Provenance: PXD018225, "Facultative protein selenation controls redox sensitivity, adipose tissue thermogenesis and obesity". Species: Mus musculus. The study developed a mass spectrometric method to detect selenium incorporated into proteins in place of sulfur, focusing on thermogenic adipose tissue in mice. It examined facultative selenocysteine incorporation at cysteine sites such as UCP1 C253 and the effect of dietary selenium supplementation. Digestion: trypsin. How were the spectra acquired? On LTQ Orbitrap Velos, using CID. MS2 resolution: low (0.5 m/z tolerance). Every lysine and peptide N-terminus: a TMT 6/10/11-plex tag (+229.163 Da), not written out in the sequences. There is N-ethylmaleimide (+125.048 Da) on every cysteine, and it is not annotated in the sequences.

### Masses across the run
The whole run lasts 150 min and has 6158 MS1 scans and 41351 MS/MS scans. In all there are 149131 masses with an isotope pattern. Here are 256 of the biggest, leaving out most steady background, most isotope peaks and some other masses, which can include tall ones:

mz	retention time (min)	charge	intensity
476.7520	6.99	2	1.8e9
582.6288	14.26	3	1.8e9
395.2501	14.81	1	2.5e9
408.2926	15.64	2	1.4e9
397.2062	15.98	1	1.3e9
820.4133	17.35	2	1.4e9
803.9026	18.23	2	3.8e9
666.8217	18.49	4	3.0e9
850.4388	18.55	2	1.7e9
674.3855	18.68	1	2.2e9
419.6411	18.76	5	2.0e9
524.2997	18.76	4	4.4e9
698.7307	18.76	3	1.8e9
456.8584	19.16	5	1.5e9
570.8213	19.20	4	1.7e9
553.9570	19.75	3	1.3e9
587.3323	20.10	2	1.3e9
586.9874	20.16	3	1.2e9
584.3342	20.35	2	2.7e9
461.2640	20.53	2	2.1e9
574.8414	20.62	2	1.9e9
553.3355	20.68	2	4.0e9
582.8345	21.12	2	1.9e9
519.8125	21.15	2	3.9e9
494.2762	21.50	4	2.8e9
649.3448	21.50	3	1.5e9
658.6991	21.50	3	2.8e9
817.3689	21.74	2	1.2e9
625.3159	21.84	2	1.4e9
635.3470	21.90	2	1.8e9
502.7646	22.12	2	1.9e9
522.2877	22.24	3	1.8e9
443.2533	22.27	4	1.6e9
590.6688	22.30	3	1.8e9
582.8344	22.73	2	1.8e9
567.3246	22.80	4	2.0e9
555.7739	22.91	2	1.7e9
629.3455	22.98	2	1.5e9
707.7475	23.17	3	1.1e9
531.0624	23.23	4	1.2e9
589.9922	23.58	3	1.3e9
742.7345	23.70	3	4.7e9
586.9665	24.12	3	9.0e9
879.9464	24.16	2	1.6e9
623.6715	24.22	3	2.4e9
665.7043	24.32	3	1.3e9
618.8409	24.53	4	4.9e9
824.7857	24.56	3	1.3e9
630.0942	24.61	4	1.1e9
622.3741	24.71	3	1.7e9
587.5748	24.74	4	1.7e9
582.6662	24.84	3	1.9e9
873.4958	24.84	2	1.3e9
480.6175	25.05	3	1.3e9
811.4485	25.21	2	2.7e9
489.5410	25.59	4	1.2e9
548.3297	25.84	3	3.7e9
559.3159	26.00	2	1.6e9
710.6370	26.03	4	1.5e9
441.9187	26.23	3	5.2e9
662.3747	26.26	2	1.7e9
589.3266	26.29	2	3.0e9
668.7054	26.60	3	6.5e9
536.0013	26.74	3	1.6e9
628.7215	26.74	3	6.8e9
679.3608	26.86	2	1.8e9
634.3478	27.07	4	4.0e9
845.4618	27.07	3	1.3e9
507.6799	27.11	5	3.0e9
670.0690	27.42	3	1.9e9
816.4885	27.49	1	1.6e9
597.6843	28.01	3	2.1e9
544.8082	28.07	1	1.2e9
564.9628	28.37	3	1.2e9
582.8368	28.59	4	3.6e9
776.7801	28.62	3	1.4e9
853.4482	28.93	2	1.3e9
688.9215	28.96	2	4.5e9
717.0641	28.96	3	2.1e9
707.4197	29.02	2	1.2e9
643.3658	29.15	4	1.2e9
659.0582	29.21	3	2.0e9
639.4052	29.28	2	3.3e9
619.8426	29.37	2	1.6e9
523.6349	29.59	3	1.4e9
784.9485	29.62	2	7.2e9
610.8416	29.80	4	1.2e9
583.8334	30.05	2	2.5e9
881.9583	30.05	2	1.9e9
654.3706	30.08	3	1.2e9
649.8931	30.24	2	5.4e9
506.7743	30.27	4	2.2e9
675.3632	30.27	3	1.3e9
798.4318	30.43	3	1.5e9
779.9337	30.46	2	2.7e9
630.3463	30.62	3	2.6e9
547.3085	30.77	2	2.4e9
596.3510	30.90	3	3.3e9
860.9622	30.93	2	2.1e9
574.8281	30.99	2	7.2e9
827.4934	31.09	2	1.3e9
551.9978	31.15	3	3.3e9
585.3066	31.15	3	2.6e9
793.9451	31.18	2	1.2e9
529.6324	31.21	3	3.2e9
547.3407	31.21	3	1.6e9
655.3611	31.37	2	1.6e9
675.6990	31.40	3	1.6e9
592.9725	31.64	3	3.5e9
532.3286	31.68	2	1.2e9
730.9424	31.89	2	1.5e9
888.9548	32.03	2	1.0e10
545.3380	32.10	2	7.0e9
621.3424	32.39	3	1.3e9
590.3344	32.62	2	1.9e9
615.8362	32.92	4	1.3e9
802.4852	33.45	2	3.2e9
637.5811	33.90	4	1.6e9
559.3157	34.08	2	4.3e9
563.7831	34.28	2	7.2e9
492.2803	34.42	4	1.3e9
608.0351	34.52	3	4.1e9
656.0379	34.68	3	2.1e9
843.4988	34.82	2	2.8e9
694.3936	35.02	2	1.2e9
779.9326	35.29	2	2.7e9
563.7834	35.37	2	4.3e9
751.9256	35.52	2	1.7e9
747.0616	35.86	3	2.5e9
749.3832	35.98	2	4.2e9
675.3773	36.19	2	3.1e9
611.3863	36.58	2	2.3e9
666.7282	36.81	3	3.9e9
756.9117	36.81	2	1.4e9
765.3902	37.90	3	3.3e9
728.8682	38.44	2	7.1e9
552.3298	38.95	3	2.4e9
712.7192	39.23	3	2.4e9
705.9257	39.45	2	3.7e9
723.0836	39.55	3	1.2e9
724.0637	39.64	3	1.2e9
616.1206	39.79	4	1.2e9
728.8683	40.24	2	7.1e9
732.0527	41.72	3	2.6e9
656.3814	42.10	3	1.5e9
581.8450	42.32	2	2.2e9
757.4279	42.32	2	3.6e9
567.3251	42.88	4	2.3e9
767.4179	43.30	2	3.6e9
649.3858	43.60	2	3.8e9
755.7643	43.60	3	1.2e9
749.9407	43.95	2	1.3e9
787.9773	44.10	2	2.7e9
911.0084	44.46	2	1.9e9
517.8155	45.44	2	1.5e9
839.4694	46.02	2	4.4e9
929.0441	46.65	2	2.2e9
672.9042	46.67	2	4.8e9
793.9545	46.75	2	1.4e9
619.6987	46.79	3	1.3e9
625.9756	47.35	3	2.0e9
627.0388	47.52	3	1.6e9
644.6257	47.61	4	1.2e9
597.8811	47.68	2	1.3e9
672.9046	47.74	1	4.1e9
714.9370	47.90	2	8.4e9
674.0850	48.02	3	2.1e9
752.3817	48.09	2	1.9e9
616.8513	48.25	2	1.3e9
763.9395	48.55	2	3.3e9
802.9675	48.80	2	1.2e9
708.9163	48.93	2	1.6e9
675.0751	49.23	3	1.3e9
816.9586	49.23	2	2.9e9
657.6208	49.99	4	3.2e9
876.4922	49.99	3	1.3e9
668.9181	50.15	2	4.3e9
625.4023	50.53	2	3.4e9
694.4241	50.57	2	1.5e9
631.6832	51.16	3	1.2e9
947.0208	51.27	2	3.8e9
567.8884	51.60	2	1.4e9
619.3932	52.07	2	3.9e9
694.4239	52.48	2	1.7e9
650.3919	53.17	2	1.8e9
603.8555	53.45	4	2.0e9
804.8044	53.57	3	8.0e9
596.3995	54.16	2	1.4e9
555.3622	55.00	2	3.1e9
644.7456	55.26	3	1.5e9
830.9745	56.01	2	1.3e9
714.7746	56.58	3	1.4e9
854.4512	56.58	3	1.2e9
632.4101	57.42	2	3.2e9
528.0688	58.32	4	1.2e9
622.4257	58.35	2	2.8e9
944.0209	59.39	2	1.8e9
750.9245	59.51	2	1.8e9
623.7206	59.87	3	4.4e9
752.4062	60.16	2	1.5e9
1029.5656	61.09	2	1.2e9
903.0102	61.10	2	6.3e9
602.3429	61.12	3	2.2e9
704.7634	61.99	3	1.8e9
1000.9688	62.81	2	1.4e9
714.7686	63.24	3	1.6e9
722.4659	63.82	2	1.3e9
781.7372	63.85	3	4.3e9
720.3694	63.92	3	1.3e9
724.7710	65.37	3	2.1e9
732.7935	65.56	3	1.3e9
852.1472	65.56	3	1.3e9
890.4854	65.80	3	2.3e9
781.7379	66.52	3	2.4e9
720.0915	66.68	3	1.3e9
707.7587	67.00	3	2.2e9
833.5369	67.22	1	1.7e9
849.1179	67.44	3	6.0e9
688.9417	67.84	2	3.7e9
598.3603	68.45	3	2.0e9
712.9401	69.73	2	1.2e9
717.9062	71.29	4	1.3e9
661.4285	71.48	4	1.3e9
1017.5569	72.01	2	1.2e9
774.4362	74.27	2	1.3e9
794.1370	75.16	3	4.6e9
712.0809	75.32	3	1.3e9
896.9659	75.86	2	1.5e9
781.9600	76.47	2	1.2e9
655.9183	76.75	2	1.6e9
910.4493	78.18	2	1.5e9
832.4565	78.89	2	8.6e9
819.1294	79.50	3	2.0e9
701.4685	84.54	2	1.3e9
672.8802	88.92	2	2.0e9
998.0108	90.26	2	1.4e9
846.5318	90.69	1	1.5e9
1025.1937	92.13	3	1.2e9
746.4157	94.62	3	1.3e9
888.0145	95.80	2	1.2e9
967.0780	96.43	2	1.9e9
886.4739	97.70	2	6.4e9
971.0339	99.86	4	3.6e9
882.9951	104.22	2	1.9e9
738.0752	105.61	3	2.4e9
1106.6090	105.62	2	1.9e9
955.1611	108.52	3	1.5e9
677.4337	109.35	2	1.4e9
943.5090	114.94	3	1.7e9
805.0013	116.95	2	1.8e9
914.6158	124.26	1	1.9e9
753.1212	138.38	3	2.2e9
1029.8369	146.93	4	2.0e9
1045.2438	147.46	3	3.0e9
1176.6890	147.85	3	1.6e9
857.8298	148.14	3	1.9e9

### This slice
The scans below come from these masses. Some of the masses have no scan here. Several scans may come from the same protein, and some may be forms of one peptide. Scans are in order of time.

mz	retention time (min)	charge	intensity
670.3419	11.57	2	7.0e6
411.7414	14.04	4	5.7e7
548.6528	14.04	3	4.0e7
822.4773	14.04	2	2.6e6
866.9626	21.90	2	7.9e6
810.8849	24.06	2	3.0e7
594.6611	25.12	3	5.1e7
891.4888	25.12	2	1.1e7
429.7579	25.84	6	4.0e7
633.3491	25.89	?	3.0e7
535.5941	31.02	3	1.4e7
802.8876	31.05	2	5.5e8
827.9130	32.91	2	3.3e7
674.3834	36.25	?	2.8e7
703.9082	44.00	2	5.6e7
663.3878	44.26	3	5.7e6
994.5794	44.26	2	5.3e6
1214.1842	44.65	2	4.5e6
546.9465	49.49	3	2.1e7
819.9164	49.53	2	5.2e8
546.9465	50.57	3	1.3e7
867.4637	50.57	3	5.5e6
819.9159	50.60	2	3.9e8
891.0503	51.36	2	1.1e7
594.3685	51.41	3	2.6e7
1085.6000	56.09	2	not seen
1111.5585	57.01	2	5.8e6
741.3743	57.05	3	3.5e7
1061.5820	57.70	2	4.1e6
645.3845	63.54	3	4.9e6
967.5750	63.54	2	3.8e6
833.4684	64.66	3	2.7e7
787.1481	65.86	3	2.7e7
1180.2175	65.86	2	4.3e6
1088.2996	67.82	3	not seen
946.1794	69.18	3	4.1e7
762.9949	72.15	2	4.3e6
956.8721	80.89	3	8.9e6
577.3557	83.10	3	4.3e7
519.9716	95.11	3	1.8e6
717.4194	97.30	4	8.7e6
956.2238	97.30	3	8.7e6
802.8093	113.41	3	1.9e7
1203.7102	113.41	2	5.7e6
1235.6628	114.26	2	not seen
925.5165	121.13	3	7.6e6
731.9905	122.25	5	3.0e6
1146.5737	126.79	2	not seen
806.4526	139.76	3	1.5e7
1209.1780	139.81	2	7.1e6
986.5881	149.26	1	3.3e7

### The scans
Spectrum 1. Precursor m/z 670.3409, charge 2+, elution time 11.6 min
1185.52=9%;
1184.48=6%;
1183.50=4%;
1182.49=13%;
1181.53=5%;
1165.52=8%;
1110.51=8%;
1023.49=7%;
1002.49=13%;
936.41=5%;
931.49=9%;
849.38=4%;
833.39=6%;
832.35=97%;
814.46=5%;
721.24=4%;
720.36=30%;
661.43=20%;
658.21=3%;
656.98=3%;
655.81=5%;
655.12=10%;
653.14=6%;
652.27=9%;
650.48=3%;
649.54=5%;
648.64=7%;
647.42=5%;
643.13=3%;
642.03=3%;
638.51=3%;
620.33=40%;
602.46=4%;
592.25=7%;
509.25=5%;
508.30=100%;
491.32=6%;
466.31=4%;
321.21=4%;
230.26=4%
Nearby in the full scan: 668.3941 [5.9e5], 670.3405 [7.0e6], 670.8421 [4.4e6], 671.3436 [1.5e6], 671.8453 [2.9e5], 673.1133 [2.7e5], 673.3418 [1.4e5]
Suggested sequence: SSSEPDVAYR
Estimated confidence: almost certain, 99%
Interpreted peaks: 321.21 y2-NH3+ | 491.32 b3+ | 508.30 y4+ | 509.25 y4+ isotope | 592.25 a4+ | 620.33 b4+ | 661.43 parent-H2O++ | 720.36 y6+ | 721.24 y6+ isotope | 814.46 b6-H2O+ | 832.35 b6+ | 833.39 b6+ isotope | 849.38 y7+ | 931.49 b7+ | 936.41 y8+ | 1002.49 b8+ | 1023.49 y9+ | 1165.52 b9+

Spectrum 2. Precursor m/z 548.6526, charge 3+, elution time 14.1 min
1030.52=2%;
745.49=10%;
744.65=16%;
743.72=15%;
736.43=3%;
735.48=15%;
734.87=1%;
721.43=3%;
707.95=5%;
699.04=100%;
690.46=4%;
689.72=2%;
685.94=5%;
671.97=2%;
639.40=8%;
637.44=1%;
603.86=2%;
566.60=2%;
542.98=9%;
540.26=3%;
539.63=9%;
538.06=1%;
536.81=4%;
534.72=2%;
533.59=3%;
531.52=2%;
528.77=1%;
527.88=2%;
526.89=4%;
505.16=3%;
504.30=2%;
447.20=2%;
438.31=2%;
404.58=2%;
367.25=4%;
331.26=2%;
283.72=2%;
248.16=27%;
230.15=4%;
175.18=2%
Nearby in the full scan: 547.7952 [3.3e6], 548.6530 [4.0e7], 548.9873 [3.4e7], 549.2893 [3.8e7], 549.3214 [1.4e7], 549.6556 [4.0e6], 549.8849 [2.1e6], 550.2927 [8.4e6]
Suggested sequence: HAQASYRQPK
Estimated confidence: highly likely, 90%
Interpreted peaks: 367.25 b1+ | 438.31 b2+ | 539.63 y7++ | 542.98 parent-H2O+++ | 639.40 y9++

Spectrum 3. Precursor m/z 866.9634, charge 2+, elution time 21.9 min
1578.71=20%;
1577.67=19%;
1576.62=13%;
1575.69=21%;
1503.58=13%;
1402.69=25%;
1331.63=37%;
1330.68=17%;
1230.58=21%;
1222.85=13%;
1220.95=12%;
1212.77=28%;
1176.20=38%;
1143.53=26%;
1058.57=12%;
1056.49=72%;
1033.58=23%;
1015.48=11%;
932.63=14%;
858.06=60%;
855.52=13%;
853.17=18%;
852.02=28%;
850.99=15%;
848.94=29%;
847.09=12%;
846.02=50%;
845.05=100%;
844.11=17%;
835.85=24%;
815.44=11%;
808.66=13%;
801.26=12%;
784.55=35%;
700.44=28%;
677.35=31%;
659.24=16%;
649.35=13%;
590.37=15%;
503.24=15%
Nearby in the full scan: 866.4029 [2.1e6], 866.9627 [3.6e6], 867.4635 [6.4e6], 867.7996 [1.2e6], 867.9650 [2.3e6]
Suggested sequence: TATSSPASTPLSPMR
Estimated confidence: almost certain, 99%
Interpreted peaks: 503.24 b3+ | 590.37 b4+ | 649.35 a5+ | 659.24 b5-H2O+ | 677.35 b5+ | 700.44 y6+ | 801.26 y7+ | 858.06 parent-H2O++ | 1015.48 b9-H2O+ | 1033.58 b9+ | 1056.49 y10+ | 1143.53 y11+ | 1230.58 y12+ | 1330.68 b12+ | 1331.63 y13+ | 1402.69 y14+

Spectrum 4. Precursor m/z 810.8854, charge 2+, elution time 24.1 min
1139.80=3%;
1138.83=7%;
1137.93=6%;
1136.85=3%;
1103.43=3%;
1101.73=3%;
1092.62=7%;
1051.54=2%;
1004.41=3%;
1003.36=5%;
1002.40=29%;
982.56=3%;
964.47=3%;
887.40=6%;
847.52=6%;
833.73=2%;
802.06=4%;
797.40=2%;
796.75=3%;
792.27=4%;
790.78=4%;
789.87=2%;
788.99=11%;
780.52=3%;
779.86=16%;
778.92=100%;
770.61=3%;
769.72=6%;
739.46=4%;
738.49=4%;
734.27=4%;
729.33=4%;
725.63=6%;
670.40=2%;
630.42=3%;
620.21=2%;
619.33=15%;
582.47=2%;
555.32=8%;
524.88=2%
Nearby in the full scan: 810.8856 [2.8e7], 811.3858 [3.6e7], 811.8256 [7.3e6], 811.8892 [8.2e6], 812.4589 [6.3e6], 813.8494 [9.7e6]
Suggested sequence: NLCSDDTPM[+15.9949]VR
Estimated confidence: highly likely, 90%
Interpreted peaks: 619.33 y5+ | 620.21 y5+ isotope | 734.27 y6+ | 887.40 b5+ | 1002.40 b6+ | 1003.36 b6+ isotope | 1103.43 b7+

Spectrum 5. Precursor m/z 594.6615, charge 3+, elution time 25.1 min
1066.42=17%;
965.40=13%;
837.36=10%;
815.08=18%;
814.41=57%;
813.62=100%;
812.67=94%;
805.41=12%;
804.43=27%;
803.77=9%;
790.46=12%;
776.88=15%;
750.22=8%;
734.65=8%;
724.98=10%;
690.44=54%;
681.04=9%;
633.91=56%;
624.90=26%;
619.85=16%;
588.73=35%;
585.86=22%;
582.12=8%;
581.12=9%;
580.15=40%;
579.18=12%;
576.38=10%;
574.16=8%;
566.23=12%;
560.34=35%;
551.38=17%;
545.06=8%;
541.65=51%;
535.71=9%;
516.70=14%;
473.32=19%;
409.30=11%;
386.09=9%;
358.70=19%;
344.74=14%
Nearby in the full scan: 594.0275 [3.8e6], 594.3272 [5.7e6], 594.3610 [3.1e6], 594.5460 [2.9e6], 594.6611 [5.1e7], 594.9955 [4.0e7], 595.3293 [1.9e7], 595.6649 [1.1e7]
Suggested sequence: KETGASSFLCR
Estimated confidence: almost certain, 99%
Interpreted peaks: 358.70 b2++ | 386.09 y2-NH3+ | 409.30 b3++ | 473.32 b5++ | 516.70 b6++ | 551.38 b7-H2O++ | 560.34 b7++ | 588.73 parent-H2O+++ | 624.90 b8-H2O++ | 633.91 b8++ | 690.44 b9++ | 750.22 y5+ | 804.43 b10++ | 837.36 y6+ | 965.40 y8+ | 1066.42 y9+

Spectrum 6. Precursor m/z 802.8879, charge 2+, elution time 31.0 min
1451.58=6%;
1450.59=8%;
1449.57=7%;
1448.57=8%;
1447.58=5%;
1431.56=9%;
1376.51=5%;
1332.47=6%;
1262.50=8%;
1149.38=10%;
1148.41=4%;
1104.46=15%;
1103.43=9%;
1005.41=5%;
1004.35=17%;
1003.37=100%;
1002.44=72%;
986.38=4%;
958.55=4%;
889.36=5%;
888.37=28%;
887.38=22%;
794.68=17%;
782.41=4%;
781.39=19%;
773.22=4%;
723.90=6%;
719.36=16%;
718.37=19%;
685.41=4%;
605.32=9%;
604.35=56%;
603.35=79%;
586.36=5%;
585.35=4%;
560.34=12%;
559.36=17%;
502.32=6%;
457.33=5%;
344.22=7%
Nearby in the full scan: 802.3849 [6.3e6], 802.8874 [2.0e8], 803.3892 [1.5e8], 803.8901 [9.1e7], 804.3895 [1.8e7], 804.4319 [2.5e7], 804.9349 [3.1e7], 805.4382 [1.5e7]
Against scan 4, the neutral mass is about 16.00 Da lighter. Shared peaks include that scan's b5+, b6+ and b7+. Moved by the same mass: scan 4's y5+ to 603.35, y6+ to 718.37.
Suggested sequence: NLCSDDTPMVR
Estimated confidence: almost certain, 99%
Interpreted peaks: 344.22 b1+ | 457.33 b2+ | 502.32 y4+ | 585.35 y5-H2O+ | 586.36 y5-NH3+ | 603.35 y5+ | 685.41 b3+ | 718.37 y6+ | 794.68 parent-NH3++ | 887.38 b5+ | 1002.44 b6+ | 1103.43 b7+ | 1148.41 y9+

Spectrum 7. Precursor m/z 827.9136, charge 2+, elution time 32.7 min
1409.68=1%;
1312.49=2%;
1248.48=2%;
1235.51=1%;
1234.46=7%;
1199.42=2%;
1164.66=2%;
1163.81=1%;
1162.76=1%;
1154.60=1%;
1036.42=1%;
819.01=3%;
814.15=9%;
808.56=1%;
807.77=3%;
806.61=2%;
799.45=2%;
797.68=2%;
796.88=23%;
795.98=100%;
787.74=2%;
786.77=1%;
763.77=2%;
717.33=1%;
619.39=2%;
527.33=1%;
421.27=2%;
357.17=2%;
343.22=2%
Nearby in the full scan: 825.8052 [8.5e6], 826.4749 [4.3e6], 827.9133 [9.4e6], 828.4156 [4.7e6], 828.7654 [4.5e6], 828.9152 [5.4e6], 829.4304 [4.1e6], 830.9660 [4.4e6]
Suggested sequence: ILYSQCGDVM[+15.9949]R
Estimated confidence: highly likely, 90%
Interpreted peaks: 343.22 b1+ | 421.27 y3+ | 619.39 b3+ | 806.61 a5+ | 819.01 parent-H2O++ | 1199.42 y9+ | 1234.46 b8+ | 1235.51 b8+ isotope | 1312.49 y10+

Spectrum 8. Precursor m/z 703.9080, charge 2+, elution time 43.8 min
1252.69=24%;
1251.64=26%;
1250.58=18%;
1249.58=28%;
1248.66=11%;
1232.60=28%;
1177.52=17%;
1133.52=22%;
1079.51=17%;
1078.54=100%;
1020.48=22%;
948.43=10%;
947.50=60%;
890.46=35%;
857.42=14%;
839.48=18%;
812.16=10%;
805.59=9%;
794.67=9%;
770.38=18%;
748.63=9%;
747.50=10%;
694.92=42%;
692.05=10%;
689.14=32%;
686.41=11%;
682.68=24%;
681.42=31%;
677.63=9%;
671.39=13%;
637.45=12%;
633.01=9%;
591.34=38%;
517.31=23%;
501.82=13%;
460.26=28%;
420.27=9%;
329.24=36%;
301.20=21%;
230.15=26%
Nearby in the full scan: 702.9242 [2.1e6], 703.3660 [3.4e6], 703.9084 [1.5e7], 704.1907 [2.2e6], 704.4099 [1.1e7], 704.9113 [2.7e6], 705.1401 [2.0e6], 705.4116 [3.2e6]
Suggested sequence: VMGPGVSYLVR
Estimated confidence: almost certain, 99%
Interpreted peaks: 301.20 a1+ | 329.24 b1+ | 460.26 b2+ | 517.31 b3+ | 637.45 y5+ | 671.39 b5+ | 694.92 parent-H2O++ | 770.38 b6+ | 839.48 b7-H2O+ | 857.42 b7+ | 890.46 y8+ | 947.50 y9+ | 948.43 y9+ isotope | 1020.48 b8+ | 1078.54 y10+ | 1079.51 y10+ isotope | 1133.52 b9+ | 1232.60 b10+

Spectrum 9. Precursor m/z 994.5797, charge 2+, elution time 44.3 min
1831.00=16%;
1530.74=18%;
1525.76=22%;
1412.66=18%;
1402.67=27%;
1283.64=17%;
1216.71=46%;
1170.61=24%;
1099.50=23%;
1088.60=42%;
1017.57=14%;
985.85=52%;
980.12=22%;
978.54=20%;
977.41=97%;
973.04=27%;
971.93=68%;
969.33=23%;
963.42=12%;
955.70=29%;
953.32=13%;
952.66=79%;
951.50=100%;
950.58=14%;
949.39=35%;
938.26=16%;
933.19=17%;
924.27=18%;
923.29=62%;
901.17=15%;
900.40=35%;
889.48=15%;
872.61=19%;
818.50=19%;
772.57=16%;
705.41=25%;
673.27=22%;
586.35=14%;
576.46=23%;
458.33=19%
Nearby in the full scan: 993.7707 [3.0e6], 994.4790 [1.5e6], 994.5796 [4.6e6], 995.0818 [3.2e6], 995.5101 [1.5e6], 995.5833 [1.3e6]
Suggested sequence: EVQSVQAQALELSK
Estimated confidence: almost certain, 99%
Interpreted peaks: 458.33 b2+ | 576.46 y3+ | 586.35 b3+ | 673.27 b4+ | 705.41 y4+ | 772.57 b5+ | 818.50 y5+ | 872.61 a6+ or y6-NH3+ | 889.48 y6+ | 900.40 b6+ | 953.32 b7-H2O+ | 985.85 parent-H2O++ | 1017.57 y7+ | 1088.60 y8+ | 1099.50 b8+ | 1170.61 b9+ | 1216.71 y9+ | 1283.64 b10+ | 1402.67 y11+ | 1412.66 b11+ | 1525.76 b12+ | 1530.74 y12+

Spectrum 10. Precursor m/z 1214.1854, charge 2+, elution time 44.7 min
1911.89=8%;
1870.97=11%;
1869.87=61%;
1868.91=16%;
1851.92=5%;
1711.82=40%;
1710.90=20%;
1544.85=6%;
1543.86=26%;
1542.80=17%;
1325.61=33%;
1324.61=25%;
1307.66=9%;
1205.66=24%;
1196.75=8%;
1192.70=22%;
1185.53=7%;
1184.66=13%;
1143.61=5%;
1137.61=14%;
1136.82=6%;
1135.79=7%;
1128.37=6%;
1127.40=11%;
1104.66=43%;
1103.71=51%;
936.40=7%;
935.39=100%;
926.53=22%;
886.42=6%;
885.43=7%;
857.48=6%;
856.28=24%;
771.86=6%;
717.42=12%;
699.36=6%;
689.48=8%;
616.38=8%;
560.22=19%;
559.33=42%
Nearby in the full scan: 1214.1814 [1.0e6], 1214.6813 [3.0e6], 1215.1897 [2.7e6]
Suggested sequence: TLDGTPAPNIDKTELVER
Estimated confidence: highly likely, 90%
Interpreted peaks: 559.33 b3+ | 560.22 b3+ isotope | 616.38 b4+ | 689.48 a5+ | 699.36 b5-H2O+ | 717.42 b5+ | 771.86 y11++ | 856.28 y13++ | 885.43 b7+ | 935.39 y15++ | 1103.71 y7+ | 1104.66 y7+ isotope | 1127.40 b17++ | 1192.70 b10-NH3+ | 1307.66 b11-NH3+ | 1324.61 b11+ | 1542.80 y11+ | 1710.90 y13+ | 1851.92 y15-NH3+ | 1868.91 y15+ | 1911.89 b14+

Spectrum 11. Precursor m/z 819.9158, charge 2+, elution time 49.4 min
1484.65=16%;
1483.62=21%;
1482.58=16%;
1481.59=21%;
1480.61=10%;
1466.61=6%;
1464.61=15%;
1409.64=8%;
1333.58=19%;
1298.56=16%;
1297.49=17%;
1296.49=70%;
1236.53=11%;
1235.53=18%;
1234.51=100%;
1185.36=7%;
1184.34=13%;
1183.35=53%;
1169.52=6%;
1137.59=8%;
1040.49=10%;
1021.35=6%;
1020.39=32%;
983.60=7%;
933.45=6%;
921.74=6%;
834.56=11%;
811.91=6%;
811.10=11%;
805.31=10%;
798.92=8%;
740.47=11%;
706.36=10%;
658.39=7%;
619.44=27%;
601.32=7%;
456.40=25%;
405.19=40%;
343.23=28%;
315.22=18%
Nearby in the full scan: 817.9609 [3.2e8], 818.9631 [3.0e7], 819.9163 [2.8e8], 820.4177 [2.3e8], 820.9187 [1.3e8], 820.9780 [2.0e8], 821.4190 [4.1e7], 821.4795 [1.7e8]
Compared with scan 7, this peptide measures about 16.00 Da lighter. Shared peaks include that scan's b1+, b3+ and b8+. Moved by the same mass: scan 7's y3+ to 405.19, y9+ to 1183.35, y10+ to 1296.49.
Suggested sequence: ILYSQCGDVMR
Estimated confidence: almost certain, 99%
Interpreted peaks: 315.22 a1+ | 343.23 b1+ | 405.19 y3+ | 456.40 b2+ | 601.32 b3-H2O+ | 619.44 b3+ | 706.36 b4+ | 805.31 y6+ | 811.10 parent-H2O++ | 834.56 b5+ | 933.45 y7+ | 1020.39 y8+ | 1021.35 y8+ isotope | 1183.35 y9+ | 1184.34 y9+ isotope | 1234.51 b8+ | 1235.53 b8+ isotope | 1296.49 y10+ | 1297.49 y10+ isotope | 1333.58 b9+ | 1464.61 b10+

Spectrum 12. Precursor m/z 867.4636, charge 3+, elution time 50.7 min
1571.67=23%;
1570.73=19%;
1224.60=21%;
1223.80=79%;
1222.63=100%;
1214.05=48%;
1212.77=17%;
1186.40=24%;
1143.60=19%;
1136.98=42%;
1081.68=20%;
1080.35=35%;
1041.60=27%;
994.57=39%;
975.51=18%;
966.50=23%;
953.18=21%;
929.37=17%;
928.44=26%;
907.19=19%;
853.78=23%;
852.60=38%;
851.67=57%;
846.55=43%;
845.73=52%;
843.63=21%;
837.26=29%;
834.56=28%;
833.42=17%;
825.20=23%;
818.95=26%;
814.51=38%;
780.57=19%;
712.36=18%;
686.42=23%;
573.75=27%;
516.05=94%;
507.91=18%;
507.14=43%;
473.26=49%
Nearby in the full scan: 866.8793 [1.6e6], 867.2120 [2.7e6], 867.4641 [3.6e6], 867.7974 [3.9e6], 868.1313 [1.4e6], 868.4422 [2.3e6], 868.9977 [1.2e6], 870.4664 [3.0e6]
Suggested sequence: VLCEELTSPEDQQELKR
Estimated confidence: almost certain, 99%
Interpreted peaks: 516.05 y6++ | 686.42 y9++ | 780.57 y11++ | 837.26 y12++ | 928.44 b5+ | 929.37 b5+ isotope | 966.50 y14++ | 1041.60 b6+ | 1080.35 y15++ | 1136.98 y16++ | 1214.05 b16++ | 1570.73 b11+ | 1571.67 b11+ isotope

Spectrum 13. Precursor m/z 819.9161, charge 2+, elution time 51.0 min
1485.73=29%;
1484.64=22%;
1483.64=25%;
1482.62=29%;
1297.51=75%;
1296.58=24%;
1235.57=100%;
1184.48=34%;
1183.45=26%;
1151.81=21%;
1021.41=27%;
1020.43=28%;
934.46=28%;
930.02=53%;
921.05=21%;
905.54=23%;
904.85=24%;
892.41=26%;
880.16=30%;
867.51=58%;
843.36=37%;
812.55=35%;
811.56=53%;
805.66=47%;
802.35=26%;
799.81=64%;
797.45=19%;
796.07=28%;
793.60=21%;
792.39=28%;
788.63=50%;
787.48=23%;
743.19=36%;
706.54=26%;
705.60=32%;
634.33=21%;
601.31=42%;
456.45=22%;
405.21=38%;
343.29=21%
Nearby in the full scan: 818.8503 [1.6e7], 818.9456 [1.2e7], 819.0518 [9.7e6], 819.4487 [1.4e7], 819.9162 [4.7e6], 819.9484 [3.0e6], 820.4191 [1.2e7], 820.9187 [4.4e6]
Same precursor as scan 11, but 2 min later. Recurring here: scan 11's b1+, b2+, y3+, y6+, y8+, y9+ and y10+.
Suggested sequence: ILYSQCGDVMR
Estimated confidence: almost certain, 99%
Interpreted peaks: 343.29 b1+ | 405.21 y3+ | 456.45 b2+ | 601.31 b3-H2O+ | 805.66 y6+ | 1020.43 y8+ | 1183.45 y9+ | 1296.58 y10+

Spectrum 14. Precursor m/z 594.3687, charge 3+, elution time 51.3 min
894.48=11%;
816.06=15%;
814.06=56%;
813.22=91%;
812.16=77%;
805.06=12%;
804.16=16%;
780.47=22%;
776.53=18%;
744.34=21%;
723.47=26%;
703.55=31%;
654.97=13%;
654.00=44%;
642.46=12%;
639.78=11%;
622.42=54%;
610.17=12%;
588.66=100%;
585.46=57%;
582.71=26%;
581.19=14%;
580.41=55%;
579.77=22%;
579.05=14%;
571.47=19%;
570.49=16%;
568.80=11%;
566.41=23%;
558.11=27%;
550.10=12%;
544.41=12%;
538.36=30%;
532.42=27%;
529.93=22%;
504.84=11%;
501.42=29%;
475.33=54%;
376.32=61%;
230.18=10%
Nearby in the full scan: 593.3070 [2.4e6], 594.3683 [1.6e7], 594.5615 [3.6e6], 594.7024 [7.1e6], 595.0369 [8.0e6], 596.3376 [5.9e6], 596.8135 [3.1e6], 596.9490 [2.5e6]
Suggested sequence: LRQIFNGTFVK
Estimated confidence: almost certain, 99%
Interpreted peaks: 376.32 y1+ | 475.33 y2+ | 501.42 b6++ | 529.93 b7++ | 568.80 y8-H2O++ | 571.47 b8-H2O++ | 580.41 b8++ | 588.66 parent-H2O+++ | 622.42 y3+ | 654.00 b9++ | 703.55 b10++ | 723.47 y4+ | 780.47 y5+ | 894.48 y6+

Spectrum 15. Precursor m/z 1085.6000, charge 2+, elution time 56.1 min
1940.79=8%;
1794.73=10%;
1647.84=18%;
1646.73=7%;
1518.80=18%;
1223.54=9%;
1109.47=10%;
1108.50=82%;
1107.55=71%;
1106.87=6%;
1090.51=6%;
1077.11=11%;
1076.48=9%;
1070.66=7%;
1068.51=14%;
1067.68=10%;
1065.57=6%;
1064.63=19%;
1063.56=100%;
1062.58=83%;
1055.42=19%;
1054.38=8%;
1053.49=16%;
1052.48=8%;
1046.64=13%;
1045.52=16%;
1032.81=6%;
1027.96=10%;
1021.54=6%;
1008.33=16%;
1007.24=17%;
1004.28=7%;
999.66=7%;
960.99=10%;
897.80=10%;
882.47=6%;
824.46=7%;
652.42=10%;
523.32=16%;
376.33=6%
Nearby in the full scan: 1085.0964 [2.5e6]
Suggested sequence: FGIIMRDPQTEEFK isolated at M+1
Estimated confidence: more likely than not, 75%
Could also be: FGIIMRDPQ[+0.9840]TEEFK [less likely, 15%]
Interpreted peaks (first sequence): 376.33 y1+ | 523.32 y2+ | 652.42 y3+ | 882.47 y5+ | 897.80 b13++ | 1045.52 b7-NH3+ | 1046.64 b7-NH3+ isotope | 1062.58 b7+ | 1090.51 y7-NH3+ | 1107.55 y7+ | 1646.73 b12+

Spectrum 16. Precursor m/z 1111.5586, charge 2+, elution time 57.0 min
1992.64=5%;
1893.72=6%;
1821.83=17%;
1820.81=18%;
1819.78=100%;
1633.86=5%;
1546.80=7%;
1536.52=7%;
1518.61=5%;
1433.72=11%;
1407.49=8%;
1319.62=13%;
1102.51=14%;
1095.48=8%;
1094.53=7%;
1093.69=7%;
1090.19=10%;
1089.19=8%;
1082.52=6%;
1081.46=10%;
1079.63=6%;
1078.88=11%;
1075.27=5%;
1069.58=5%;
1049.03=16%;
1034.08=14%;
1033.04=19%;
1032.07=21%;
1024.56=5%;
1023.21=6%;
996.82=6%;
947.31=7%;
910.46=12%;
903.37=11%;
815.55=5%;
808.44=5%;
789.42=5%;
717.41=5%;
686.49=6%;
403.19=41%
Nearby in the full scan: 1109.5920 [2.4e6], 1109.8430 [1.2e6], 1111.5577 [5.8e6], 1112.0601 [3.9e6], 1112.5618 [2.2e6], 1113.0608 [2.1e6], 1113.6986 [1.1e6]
Suggested sequence: VKEFCENLSADCR
Estimated confidence: almost certain, 99%
Interpreted peaks: 403.19 y2+ | 686.49 b2+ | 717.41 b7++ | 789.42 y6+ | 815.55 b3+ | 903.37 y7+ | 910.46 b11++ | 947.31 y12++ | 1024.56 b12++ | 1102.51 parent-H2O++ | 1319.62 b6+ | 1407.49 y10+ | 1433.72 b7+ | 1518.61 y11-H2O+ | 1536.52 y11+ | 1546.80 b8+ | 1633.86 b9+ | 1819.78 b11+ | 1820.81 b11+ isotope | 1893.72 y12+

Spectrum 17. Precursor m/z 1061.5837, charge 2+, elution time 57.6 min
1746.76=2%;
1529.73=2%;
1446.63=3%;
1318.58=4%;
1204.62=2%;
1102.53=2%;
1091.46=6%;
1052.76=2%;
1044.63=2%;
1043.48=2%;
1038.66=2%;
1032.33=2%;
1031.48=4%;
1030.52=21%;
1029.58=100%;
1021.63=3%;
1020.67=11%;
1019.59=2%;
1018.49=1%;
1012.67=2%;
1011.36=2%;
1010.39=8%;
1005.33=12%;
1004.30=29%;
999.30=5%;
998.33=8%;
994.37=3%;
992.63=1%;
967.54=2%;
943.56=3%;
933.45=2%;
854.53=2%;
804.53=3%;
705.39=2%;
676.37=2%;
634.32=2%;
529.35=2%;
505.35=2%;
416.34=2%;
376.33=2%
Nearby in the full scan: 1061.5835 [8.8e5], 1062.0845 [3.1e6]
Suggested sequence: unidentified

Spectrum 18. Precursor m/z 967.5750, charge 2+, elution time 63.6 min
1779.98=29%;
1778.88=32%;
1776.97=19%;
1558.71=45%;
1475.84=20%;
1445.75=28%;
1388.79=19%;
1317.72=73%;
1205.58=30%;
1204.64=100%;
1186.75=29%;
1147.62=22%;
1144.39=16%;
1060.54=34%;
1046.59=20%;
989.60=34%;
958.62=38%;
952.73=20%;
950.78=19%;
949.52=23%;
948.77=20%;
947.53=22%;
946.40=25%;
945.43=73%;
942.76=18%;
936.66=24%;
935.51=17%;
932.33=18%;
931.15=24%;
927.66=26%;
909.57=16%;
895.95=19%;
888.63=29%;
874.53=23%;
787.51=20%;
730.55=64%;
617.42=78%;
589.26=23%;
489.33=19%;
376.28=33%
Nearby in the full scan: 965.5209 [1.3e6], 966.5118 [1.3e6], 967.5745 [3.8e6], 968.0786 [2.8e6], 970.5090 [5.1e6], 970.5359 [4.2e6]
Suggested sequence: TQSALGSATSALGALK
Estimated confidence: almost certain, 99%
Interpreted peaks: 376.28 y1+ | 489.33 y2+ | 589.26 a4+ | 617.42 y4+ or b4+ | 730.55 y5+ | 787.51 b6+ | 874.53 b7+ | 888.63 y7+ | 927.66 b8-H2O+ | 945.43 b8+ | 946.40 b8+ isotope | 958.62 parent-H2O++ | 989.60 y8+ | 1046.59 b9+ | 1060.54 y9+ | 1147.62 y10+ | 1186.75 y11-H2O+ or b11-H2O+ | 1204.64 y11+ or b11+ | 1317.72 y12+ or b12+ | 1388.79 y13+ | 1445.75 b14+ | 1475.84 y14+ | 1558.71 b15+

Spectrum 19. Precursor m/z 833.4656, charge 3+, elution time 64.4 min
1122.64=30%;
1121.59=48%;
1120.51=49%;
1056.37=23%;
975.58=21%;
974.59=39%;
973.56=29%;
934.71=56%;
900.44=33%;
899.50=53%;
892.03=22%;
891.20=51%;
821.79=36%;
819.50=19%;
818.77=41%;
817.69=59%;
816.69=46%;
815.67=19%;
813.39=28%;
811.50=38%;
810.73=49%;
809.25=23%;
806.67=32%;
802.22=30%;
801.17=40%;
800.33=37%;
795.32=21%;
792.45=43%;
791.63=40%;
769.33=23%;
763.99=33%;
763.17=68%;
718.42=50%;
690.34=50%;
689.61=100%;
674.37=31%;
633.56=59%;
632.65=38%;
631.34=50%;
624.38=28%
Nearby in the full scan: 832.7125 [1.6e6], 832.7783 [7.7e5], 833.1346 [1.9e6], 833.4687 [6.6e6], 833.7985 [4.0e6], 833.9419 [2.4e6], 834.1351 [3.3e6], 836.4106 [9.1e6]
Suggested sequence: MLLSPGAPSGGQDQVLSPASK
Estimated confidence: about even, 60%
Interpreted peaks: 631.34 y4+ | 674.37 b4+ | 718.42 y5+ | 800.33 y14++ | 813.39 y6-H2O+ | 891.20 b16++ | 899.50 b7+ | 900.44 b7+ isotope | 934.71 b17++

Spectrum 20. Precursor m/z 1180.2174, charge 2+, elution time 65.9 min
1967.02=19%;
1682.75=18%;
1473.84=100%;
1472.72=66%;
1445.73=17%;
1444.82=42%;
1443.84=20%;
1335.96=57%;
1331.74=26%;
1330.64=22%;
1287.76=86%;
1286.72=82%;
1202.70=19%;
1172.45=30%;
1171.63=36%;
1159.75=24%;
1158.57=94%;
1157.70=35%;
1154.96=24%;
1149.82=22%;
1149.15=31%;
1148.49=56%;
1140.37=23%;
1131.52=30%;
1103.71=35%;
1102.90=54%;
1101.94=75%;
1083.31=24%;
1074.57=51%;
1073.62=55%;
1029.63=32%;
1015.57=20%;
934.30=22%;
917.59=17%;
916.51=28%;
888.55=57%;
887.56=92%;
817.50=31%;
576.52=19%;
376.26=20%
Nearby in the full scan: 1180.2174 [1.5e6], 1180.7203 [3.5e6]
Suggested sequence: TKEVLQEWPLTTVK
Estimated confidence: almost certain, 99%
Interpreted peaks: 376.26 y1+ | 576.52 y3+ | 817.50 b3+ | 887.56 y6+ | 888.55 y6+ isotope | 916.51 b4+ | 917.59 b4+ isotope | 1015.57 y13++ | 1029.63 b5+ | 1073.62 y7+ | 1157.70 b6+ | 1171.63 parent-H2O++ | 1202.70 y8+ | 1286.72 b7+ | 1330.64 y9+ | 1443.84 y10+ | 1472.72 b8+ | 1967.02 b13-NH3+

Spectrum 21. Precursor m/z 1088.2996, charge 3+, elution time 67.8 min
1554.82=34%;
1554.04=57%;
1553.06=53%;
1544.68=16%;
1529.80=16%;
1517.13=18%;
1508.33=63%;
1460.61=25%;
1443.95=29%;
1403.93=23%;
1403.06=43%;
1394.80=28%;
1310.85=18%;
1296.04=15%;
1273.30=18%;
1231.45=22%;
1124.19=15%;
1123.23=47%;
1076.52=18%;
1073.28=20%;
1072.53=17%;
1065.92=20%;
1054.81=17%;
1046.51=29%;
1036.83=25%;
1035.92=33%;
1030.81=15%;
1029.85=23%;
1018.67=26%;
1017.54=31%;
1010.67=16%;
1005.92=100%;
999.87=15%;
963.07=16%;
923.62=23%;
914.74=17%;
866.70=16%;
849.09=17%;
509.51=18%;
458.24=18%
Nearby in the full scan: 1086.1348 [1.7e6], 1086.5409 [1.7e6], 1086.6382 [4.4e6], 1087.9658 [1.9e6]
Suggested sequence: no peptide assigned

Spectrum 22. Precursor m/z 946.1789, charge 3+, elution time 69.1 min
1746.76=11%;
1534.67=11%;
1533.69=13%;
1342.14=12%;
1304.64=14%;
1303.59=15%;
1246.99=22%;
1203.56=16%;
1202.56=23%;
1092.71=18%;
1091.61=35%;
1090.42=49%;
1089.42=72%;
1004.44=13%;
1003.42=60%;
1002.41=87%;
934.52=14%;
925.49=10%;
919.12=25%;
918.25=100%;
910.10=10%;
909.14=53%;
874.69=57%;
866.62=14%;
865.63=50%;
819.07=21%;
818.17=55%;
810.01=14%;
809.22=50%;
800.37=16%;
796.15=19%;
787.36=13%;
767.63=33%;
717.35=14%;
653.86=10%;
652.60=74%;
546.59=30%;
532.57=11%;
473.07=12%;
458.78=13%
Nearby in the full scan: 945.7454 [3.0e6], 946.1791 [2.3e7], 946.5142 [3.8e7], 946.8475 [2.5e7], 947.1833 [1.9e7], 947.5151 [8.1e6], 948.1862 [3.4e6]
Suggested sequence: FKPLFPDETTLSPSQTEDVAR
Estimated confidence: almost certain, 99%
Interpreted peaks: 473.07 b4++ | 546.59 b5++ | 652.60 y12++ or b7++ | 717.35 b2-NH3+ or b8++ | 767.63 y14++ or b9++ | 800.37 y7-H2O+ | 818.17 b10++ | 865.63 b11-H2O++ | 874.69 b11++ | 909.14 b12-H2O++ | 918.25 b12++ | 1002.41 y9+ | 1089.42 y10+ | 1090.42 y10+ isotope | 1202.56 y11+ | 1203.56 y11+ isotope | 1246.99 b18++ | 1303.59 y12+ | 1304.64 y12+ isotope | 1533.69 y14+ | 1534.67 y14+ isotope

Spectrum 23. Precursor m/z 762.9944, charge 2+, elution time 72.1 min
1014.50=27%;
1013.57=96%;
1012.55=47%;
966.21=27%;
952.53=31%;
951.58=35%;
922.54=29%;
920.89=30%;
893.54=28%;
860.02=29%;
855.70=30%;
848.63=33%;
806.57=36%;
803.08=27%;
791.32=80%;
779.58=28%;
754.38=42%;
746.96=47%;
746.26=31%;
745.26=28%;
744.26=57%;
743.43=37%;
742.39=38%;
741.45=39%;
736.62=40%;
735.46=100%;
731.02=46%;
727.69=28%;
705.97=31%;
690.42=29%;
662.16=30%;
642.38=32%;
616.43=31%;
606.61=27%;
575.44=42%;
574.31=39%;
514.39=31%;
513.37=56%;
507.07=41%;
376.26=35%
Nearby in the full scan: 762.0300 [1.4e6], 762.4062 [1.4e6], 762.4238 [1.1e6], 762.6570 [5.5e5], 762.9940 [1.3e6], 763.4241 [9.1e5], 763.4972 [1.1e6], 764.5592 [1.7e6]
Suggested sequence: LAVPIIDTPK
Estimated confidence: more likely than not, 80%
Interpreted peaks: 376.26 y1+ | 507.07 y7++ | 513.37 b3+ | 574.31 y3+ | 951.58 b7+ | 1012.55 y7+

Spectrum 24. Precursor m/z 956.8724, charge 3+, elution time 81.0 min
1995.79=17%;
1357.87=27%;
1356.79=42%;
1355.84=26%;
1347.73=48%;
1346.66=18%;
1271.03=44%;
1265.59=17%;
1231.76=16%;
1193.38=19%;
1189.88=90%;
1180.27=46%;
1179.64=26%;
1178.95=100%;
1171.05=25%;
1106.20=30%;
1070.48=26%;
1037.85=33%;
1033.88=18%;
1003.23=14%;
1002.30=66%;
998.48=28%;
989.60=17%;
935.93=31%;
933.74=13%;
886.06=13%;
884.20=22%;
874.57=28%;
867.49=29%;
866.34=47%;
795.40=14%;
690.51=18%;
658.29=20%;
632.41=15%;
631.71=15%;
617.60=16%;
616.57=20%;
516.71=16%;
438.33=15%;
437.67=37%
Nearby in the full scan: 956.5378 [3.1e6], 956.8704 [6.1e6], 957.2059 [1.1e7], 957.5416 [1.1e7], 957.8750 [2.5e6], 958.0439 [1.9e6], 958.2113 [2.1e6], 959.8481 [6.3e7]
Suggested sequence: VAEEHAPSIVFIDEIDAIGTKR
Estimated confidence: almost certain, 99%
Interpreted peaks: 437.67 y6++ | 616.57 y9++ | 631.71 b10++ | 658.29 b4+ | 690.51 y4+ | 795.40 b5+ | 866.34 b6+ | 867.49 b6+ isotope | 874.57 y6+ | 884.20 b14++ | 989.60 y7+ | 998.48 b16++ | 1002.30 y16++ | 1033.88 b17++ | 1037.85 y17++ | 1106.20 y18++ | 1171.05 y19++ | 1231.76 y9+ | 1271.03 y21++ | 1346.66 y10+ | 1347.73 b21++

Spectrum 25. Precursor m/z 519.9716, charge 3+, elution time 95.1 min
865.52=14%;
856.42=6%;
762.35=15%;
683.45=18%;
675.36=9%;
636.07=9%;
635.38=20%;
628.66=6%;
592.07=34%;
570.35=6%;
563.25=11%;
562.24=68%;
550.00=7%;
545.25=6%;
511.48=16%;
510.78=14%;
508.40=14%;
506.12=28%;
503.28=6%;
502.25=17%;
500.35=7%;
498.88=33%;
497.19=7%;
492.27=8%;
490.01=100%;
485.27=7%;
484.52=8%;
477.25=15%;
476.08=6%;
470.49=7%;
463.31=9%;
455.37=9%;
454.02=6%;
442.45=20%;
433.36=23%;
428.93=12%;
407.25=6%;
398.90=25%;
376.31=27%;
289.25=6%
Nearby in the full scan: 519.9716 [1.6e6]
Suggested sequence: GPVSLLSLWSNR
Estimated confidence: almost certain, 99%
Interpreted peaks: 289.25 y2+ | 376.31 y3+ | 398.90 b6++ | 433.36 b7-H2O++ | 442.45 b7++ | 455.37 a3+ | 490.01 b8-H2O++ | 498.88 b8++ | 545.25 y4-NH3+ | 562.24 y4+ | 563.25 y4+ isotope | 570.35 b4+ | 592.07 b9++ | 635.38 b10++ | 675.36 y5+ | 683.45 b5+ | 762.35 y6+ | 865.52 b7-H2O+

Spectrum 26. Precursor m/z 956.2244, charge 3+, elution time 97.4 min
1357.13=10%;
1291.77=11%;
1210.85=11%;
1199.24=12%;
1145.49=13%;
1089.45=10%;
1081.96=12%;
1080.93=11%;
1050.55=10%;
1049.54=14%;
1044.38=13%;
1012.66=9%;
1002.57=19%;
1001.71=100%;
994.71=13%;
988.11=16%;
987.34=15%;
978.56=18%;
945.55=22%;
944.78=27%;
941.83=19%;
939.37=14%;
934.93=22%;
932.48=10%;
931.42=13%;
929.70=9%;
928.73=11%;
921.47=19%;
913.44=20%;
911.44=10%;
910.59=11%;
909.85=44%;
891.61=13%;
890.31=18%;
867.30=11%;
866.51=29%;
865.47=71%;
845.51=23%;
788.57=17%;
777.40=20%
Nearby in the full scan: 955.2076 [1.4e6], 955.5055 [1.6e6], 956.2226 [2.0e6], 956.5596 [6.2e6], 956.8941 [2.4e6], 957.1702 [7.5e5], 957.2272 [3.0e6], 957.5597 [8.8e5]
Suggested sequence: FESIAIAQEKLEALPPTPGQLR
Estimated confidence: highly likely, 90%
Interpreted peaks: 777.40 b5+ | 788.57 b10++ | 865.47 y8+ | 866.51 y8+ isotope | 909.85 b12++ | 978.56 y9+ | 1001.71 b14++ | 1049.54 y10+ | 1050.55 y10+ isotope | 1291.77 y12+

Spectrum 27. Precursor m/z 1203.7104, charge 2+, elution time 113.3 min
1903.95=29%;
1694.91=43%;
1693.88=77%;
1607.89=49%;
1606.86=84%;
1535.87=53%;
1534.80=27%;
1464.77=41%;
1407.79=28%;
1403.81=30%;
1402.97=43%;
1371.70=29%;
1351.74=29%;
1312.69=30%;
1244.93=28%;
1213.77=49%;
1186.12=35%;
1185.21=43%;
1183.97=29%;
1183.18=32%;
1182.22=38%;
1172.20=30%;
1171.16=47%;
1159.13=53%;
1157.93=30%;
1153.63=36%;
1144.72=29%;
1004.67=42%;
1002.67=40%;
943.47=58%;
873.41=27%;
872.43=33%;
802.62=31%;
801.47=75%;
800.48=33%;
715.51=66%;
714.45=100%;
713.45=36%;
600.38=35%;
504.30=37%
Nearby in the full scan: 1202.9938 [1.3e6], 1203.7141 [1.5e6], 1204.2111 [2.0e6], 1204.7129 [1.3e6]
Suggested sequence: VGTILSGFSASTLAASPIGAK
Estimated confidence: almost certain, 99%
Interpreted peaks: 504.30 y3+ | 600.38 b4+ | 713.45 b5+ | 714.45 y5+ | 800.48 b6+ | 801.47 y6+ | 802.62 y6+ isotope | 872.43 y7+ | 943.47 y8+ | 1004.67 b8+ | 1144.72 b10-H2O+ | 1402.97 y13+ | 1403.81 y13+ isotope | 1534.80 b14+ | 1606.86 y15+ | 1607.89 y15+ isotope | 1693.88 y16+ | 1694.91 y16+ isotope

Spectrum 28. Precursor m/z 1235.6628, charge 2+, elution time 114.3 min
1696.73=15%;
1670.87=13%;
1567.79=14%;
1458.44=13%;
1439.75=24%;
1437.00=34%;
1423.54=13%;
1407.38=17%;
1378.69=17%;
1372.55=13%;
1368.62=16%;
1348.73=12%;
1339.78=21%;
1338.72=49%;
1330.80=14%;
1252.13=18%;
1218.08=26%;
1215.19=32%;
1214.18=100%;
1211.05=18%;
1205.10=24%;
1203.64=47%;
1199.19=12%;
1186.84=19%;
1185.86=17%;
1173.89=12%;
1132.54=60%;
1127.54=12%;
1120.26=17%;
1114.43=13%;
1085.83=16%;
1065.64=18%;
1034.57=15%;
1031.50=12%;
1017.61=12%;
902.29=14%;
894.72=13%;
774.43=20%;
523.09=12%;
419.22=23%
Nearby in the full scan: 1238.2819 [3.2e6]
Suggested sequence: LSQTDEGATPPIEAALLDFPR
Estimated confidence: highly likely, 90%
Interpreted peaks: 419.22 y3+ | 774.43 b5+ | 1031.50 b8+ or y9+ | 1114.43 b9-H2O+ | 1127.54 y10-NH3+ | 1132.54 b9+ | 1338.72 y12+ | 1339.78 y12+ isotope | 1439.75 y13+ or b12+ | 1567.79 y15+ | 1696.73 y16+

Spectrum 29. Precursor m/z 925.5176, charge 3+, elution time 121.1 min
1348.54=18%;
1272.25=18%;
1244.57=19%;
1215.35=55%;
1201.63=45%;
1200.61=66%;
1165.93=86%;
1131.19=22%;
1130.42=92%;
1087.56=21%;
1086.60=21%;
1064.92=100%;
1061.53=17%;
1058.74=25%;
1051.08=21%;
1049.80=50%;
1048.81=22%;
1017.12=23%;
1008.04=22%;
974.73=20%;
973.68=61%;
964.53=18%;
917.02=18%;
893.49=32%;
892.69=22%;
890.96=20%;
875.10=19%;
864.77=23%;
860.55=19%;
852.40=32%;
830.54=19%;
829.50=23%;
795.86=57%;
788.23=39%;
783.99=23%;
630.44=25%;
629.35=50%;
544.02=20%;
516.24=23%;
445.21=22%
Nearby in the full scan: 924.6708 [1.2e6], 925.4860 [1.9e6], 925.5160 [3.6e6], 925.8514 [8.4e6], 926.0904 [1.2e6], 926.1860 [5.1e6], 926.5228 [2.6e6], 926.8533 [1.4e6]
Suggested sequence: NSITLTNLNPGTEYVVSIIAVNGR
Estimated confidence: highly likely, 90%
Interpreted peaks: 445.21 y4+ | 516.24 y5+ | 544.02 b8++ | 629.35 y6+ | 630.44 y6+ isotope | 783.99 b13-H2O++ | 788.23 y15++ | 829.50 y8+ | 892.69 y17-H2O++ | 964.53 b16-H2O++ | 973.68 b16++ | 1008.04 b17-H2O++ | 1017.12 b17++ | 1086.60 b8+ | 1130.42 b19++ | 1165.93 b20++ | 1200.61 b9+ | 1201.63 b9+ isotope | 1215.35 b21++ | 1272.25 b22++

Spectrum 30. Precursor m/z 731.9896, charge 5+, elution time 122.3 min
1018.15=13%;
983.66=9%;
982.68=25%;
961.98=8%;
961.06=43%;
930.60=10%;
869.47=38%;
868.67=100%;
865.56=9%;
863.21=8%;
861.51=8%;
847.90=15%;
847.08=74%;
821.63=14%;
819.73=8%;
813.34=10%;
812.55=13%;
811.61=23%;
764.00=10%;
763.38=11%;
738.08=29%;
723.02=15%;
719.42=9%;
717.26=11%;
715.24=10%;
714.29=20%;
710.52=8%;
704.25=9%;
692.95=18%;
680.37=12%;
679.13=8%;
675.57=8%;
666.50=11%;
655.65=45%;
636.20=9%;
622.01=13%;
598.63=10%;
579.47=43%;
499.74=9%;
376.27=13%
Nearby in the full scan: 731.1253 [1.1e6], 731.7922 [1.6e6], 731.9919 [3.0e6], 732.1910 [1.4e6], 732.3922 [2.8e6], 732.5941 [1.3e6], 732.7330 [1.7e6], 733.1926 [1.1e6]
Suggested sequence: not identified

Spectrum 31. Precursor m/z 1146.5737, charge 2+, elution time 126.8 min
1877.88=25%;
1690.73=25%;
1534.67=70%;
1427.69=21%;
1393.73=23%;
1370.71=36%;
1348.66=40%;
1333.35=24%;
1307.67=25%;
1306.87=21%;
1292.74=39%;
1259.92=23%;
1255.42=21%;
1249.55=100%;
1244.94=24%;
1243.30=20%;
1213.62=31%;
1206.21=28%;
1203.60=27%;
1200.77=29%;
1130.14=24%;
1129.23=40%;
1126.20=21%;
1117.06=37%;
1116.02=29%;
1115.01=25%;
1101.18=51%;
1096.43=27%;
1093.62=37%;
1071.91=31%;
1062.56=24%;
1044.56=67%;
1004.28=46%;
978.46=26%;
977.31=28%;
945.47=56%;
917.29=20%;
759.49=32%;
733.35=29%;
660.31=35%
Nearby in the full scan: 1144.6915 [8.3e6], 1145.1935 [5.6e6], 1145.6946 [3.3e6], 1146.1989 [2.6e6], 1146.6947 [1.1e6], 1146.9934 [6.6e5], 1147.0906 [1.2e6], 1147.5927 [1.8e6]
Suggested sequence: not identified

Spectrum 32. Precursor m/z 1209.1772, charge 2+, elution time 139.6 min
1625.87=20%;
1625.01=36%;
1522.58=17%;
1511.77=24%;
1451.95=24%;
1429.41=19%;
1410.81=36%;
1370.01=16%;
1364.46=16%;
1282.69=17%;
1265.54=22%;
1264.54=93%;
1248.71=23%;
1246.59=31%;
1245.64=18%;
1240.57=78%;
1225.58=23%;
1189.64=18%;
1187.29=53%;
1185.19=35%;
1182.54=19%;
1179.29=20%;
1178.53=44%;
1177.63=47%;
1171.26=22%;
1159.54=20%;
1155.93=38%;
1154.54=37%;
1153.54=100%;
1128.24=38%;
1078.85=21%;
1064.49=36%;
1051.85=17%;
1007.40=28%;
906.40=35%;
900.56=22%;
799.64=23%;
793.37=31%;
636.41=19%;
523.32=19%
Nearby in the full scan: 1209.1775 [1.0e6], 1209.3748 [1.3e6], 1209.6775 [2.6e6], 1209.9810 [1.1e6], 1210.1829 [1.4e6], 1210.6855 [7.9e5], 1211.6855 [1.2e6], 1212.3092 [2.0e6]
Suggested sequence: N[+0.9840]TFAEITGLSPGVTYLFK
Estimated confidence: highly likely, 85%
Interpreted peaks: 523.32 y2+ | 636.41 y3+ | 793.37 b5+ | 799.64 y4+ | 900.56 y5+ | 906.40 b6+ | 1007.40 b7+ | 1064.49 b8+ | 1153.54 y8+ | 1154.54 y8+ isotope | 1159.54 b9-H2O+ | 1177.63 b9+ | 1178.53 b9+ isotope | 1240.57 y9+ | 1246.59 b10-H2O+ | 1264.54 b10+ | 1265.54 b10+ isotope | 1410.81 y11+ | 1511.77 y12+ | 1625.01 y13+ | 1625.87 y13+ isotope

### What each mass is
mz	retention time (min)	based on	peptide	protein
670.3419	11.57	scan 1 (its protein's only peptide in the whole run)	SSSEPDVAYR	Col5a1 (rests on one peptide)
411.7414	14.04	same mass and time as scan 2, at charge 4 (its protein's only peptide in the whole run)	HAQASYRQPK	Ttn (rests on one peptide)
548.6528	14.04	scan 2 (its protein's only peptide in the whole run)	HAQASYRQPK	Ttn (rests on one peptide)
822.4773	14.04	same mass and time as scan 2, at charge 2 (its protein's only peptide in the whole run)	HAQASYRQPK	Ttn (rests on one peptide)
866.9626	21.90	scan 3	TATSSPASTPLSPMR	Rrp1b
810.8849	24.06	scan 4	NLCSDDTPM[+15.9949]VR	Ppp2r1a
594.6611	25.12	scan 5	KETGASSFLCR	Tpp2
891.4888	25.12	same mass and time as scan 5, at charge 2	KETGASSFLCR	Tpp2
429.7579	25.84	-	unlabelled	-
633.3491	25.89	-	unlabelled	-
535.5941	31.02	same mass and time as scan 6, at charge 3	NLCSDDTPMVR	Ppp2r1a
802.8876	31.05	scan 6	NLCSDDTPMVR	Ppp2r1a
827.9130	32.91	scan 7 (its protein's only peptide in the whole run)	ILYSQCGDVM[+15.9949]R	Myl6 (rests on one peptide)
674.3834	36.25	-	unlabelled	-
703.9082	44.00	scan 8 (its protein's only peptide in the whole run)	VMGPGVSYLVR	Shc1 (rests on one peptide)
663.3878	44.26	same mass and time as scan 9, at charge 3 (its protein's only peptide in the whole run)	EVQSVQAQALELSK	Pml (rests on one peptide)
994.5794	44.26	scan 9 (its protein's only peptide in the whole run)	EVQSVQAQALELSK	Pml (rests on one peptide)
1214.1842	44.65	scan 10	TLDGTPAPNIDKTELVER	Anpep
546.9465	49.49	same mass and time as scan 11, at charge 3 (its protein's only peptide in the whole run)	ILYSQCGDVMR	Myl6 (rests on one peptide)
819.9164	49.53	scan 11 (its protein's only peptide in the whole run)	ILYSQCGDVMR	Myl6 (rests on one peptide)
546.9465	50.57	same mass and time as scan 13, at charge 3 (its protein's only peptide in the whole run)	ILYSQCGDVMR	Myl6 (rests on one peptide)
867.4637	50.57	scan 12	VLCEELTSPEDQQELKR	Syne2
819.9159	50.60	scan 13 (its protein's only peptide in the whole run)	ILYSQCGDVMR	Myl6 (rests on one peptide)
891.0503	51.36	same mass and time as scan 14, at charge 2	LRQIFNGTFVK	Rpl7
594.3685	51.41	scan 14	LRQIFNGTFVK	Rpl7
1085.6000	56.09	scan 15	FGIIMRDPQTEEFK isolated at M+1 (uncertain)	Htatsf1
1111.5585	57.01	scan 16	VKEFCENLSADCR	Ppp2r1a
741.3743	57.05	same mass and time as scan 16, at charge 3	VKEFCENLSADCR	Ppp2r1a
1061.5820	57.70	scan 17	unlabelled	-
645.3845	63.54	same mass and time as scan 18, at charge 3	TQSALGSATSALGALK	Ifi27
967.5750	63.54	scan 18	TQSALGSATSALGALK	Ifi27
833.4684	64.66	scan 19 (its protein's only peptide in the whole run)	MLLSPGAPSGGQDQVLSPASK (uncertain)	Tp53bp2, if the peptide is right (rests on one peptide)
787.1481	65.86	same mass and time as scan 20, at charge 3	TKEVLQEWPLTTVK	Tln2
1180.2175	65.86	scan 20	TKEVLQEWPLTTVK	Tln2
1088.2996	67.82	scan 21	unlabelled	-
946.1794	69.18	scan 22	FKPLFPDETTLSPSQTEDVAR	Susd2
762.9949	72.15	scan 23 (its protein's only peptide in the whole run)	LAVPIIDTPK (uncertain)	Prss27, if the peptide is right (rests on one peptide)
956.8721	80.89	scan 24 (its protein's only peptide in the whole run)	VAEEHAPSIVFIDEIDAIGTKR	Psmc1 (rests on one peptide)
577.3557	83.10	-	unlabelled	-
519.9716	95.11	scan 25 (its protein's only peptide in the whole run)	GPVSLLSLWSNR	IntS13 (rests on one peptide)
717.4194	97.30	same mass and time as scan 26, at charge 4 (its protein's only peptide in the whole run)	FESIAIAQEKLEALPPTPGQLR	Tmem65 (rests on one peptide)
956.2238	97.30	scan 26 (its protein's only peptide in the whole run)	FESIAIAQEKLEALPPTPGQLR	Tmem65 (rests on one peptide)
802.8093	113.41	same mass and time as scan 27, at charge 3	VGTILSGFSASTLAASPIGAK	Ifi27
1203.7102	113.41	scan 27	VGTILSGFSASTLAASPIGAK	Ifi27
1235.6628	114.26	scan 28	LSQTDEGATPPIEAALLDFPR	Syne2
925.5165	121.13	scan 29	NSITLTNLNPGTEYVVSIIAVNGR	Fn1
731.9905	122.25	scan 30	unlabelled	-
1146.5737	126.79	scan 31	unlabelled	-
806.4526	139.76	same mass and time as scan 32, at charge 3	N[+0.9840]TFAEITGLSPGVTYLFK	Fn1
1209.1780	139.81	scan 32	N[+0.9840]TFAEITGLSPGVTYLFK	Fn1
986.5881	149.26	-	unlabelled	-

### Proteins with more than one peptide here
- Scans 4, 6 and 16: 2 peptides of Serine/threonine-protein phosphatase 2A 65 kDa regulatory subunit A alpha isoform (Ppp2r1a, Q76MZ3). These scans cover residues 172-182 and 306-318 of its 589 residues.
- Scans 12 and 28: 2 peptides of Nesprin-2 (Syne2, Q6ZWQ0). These scans cover residues 997-1013 and 4187-4207 of its 6874 residues.
- Scans 18 and 27: 2 peptides of ISG12a protein (Ifi27, Q9D1E1). These scans cover residues 45-81 of its 215 residues.
- Scans 29 and 32: 2 peptides of Fibronectin (Fn1, P11276). These scans cover residues 958-975 and 1501-1524 of its 2477 residues.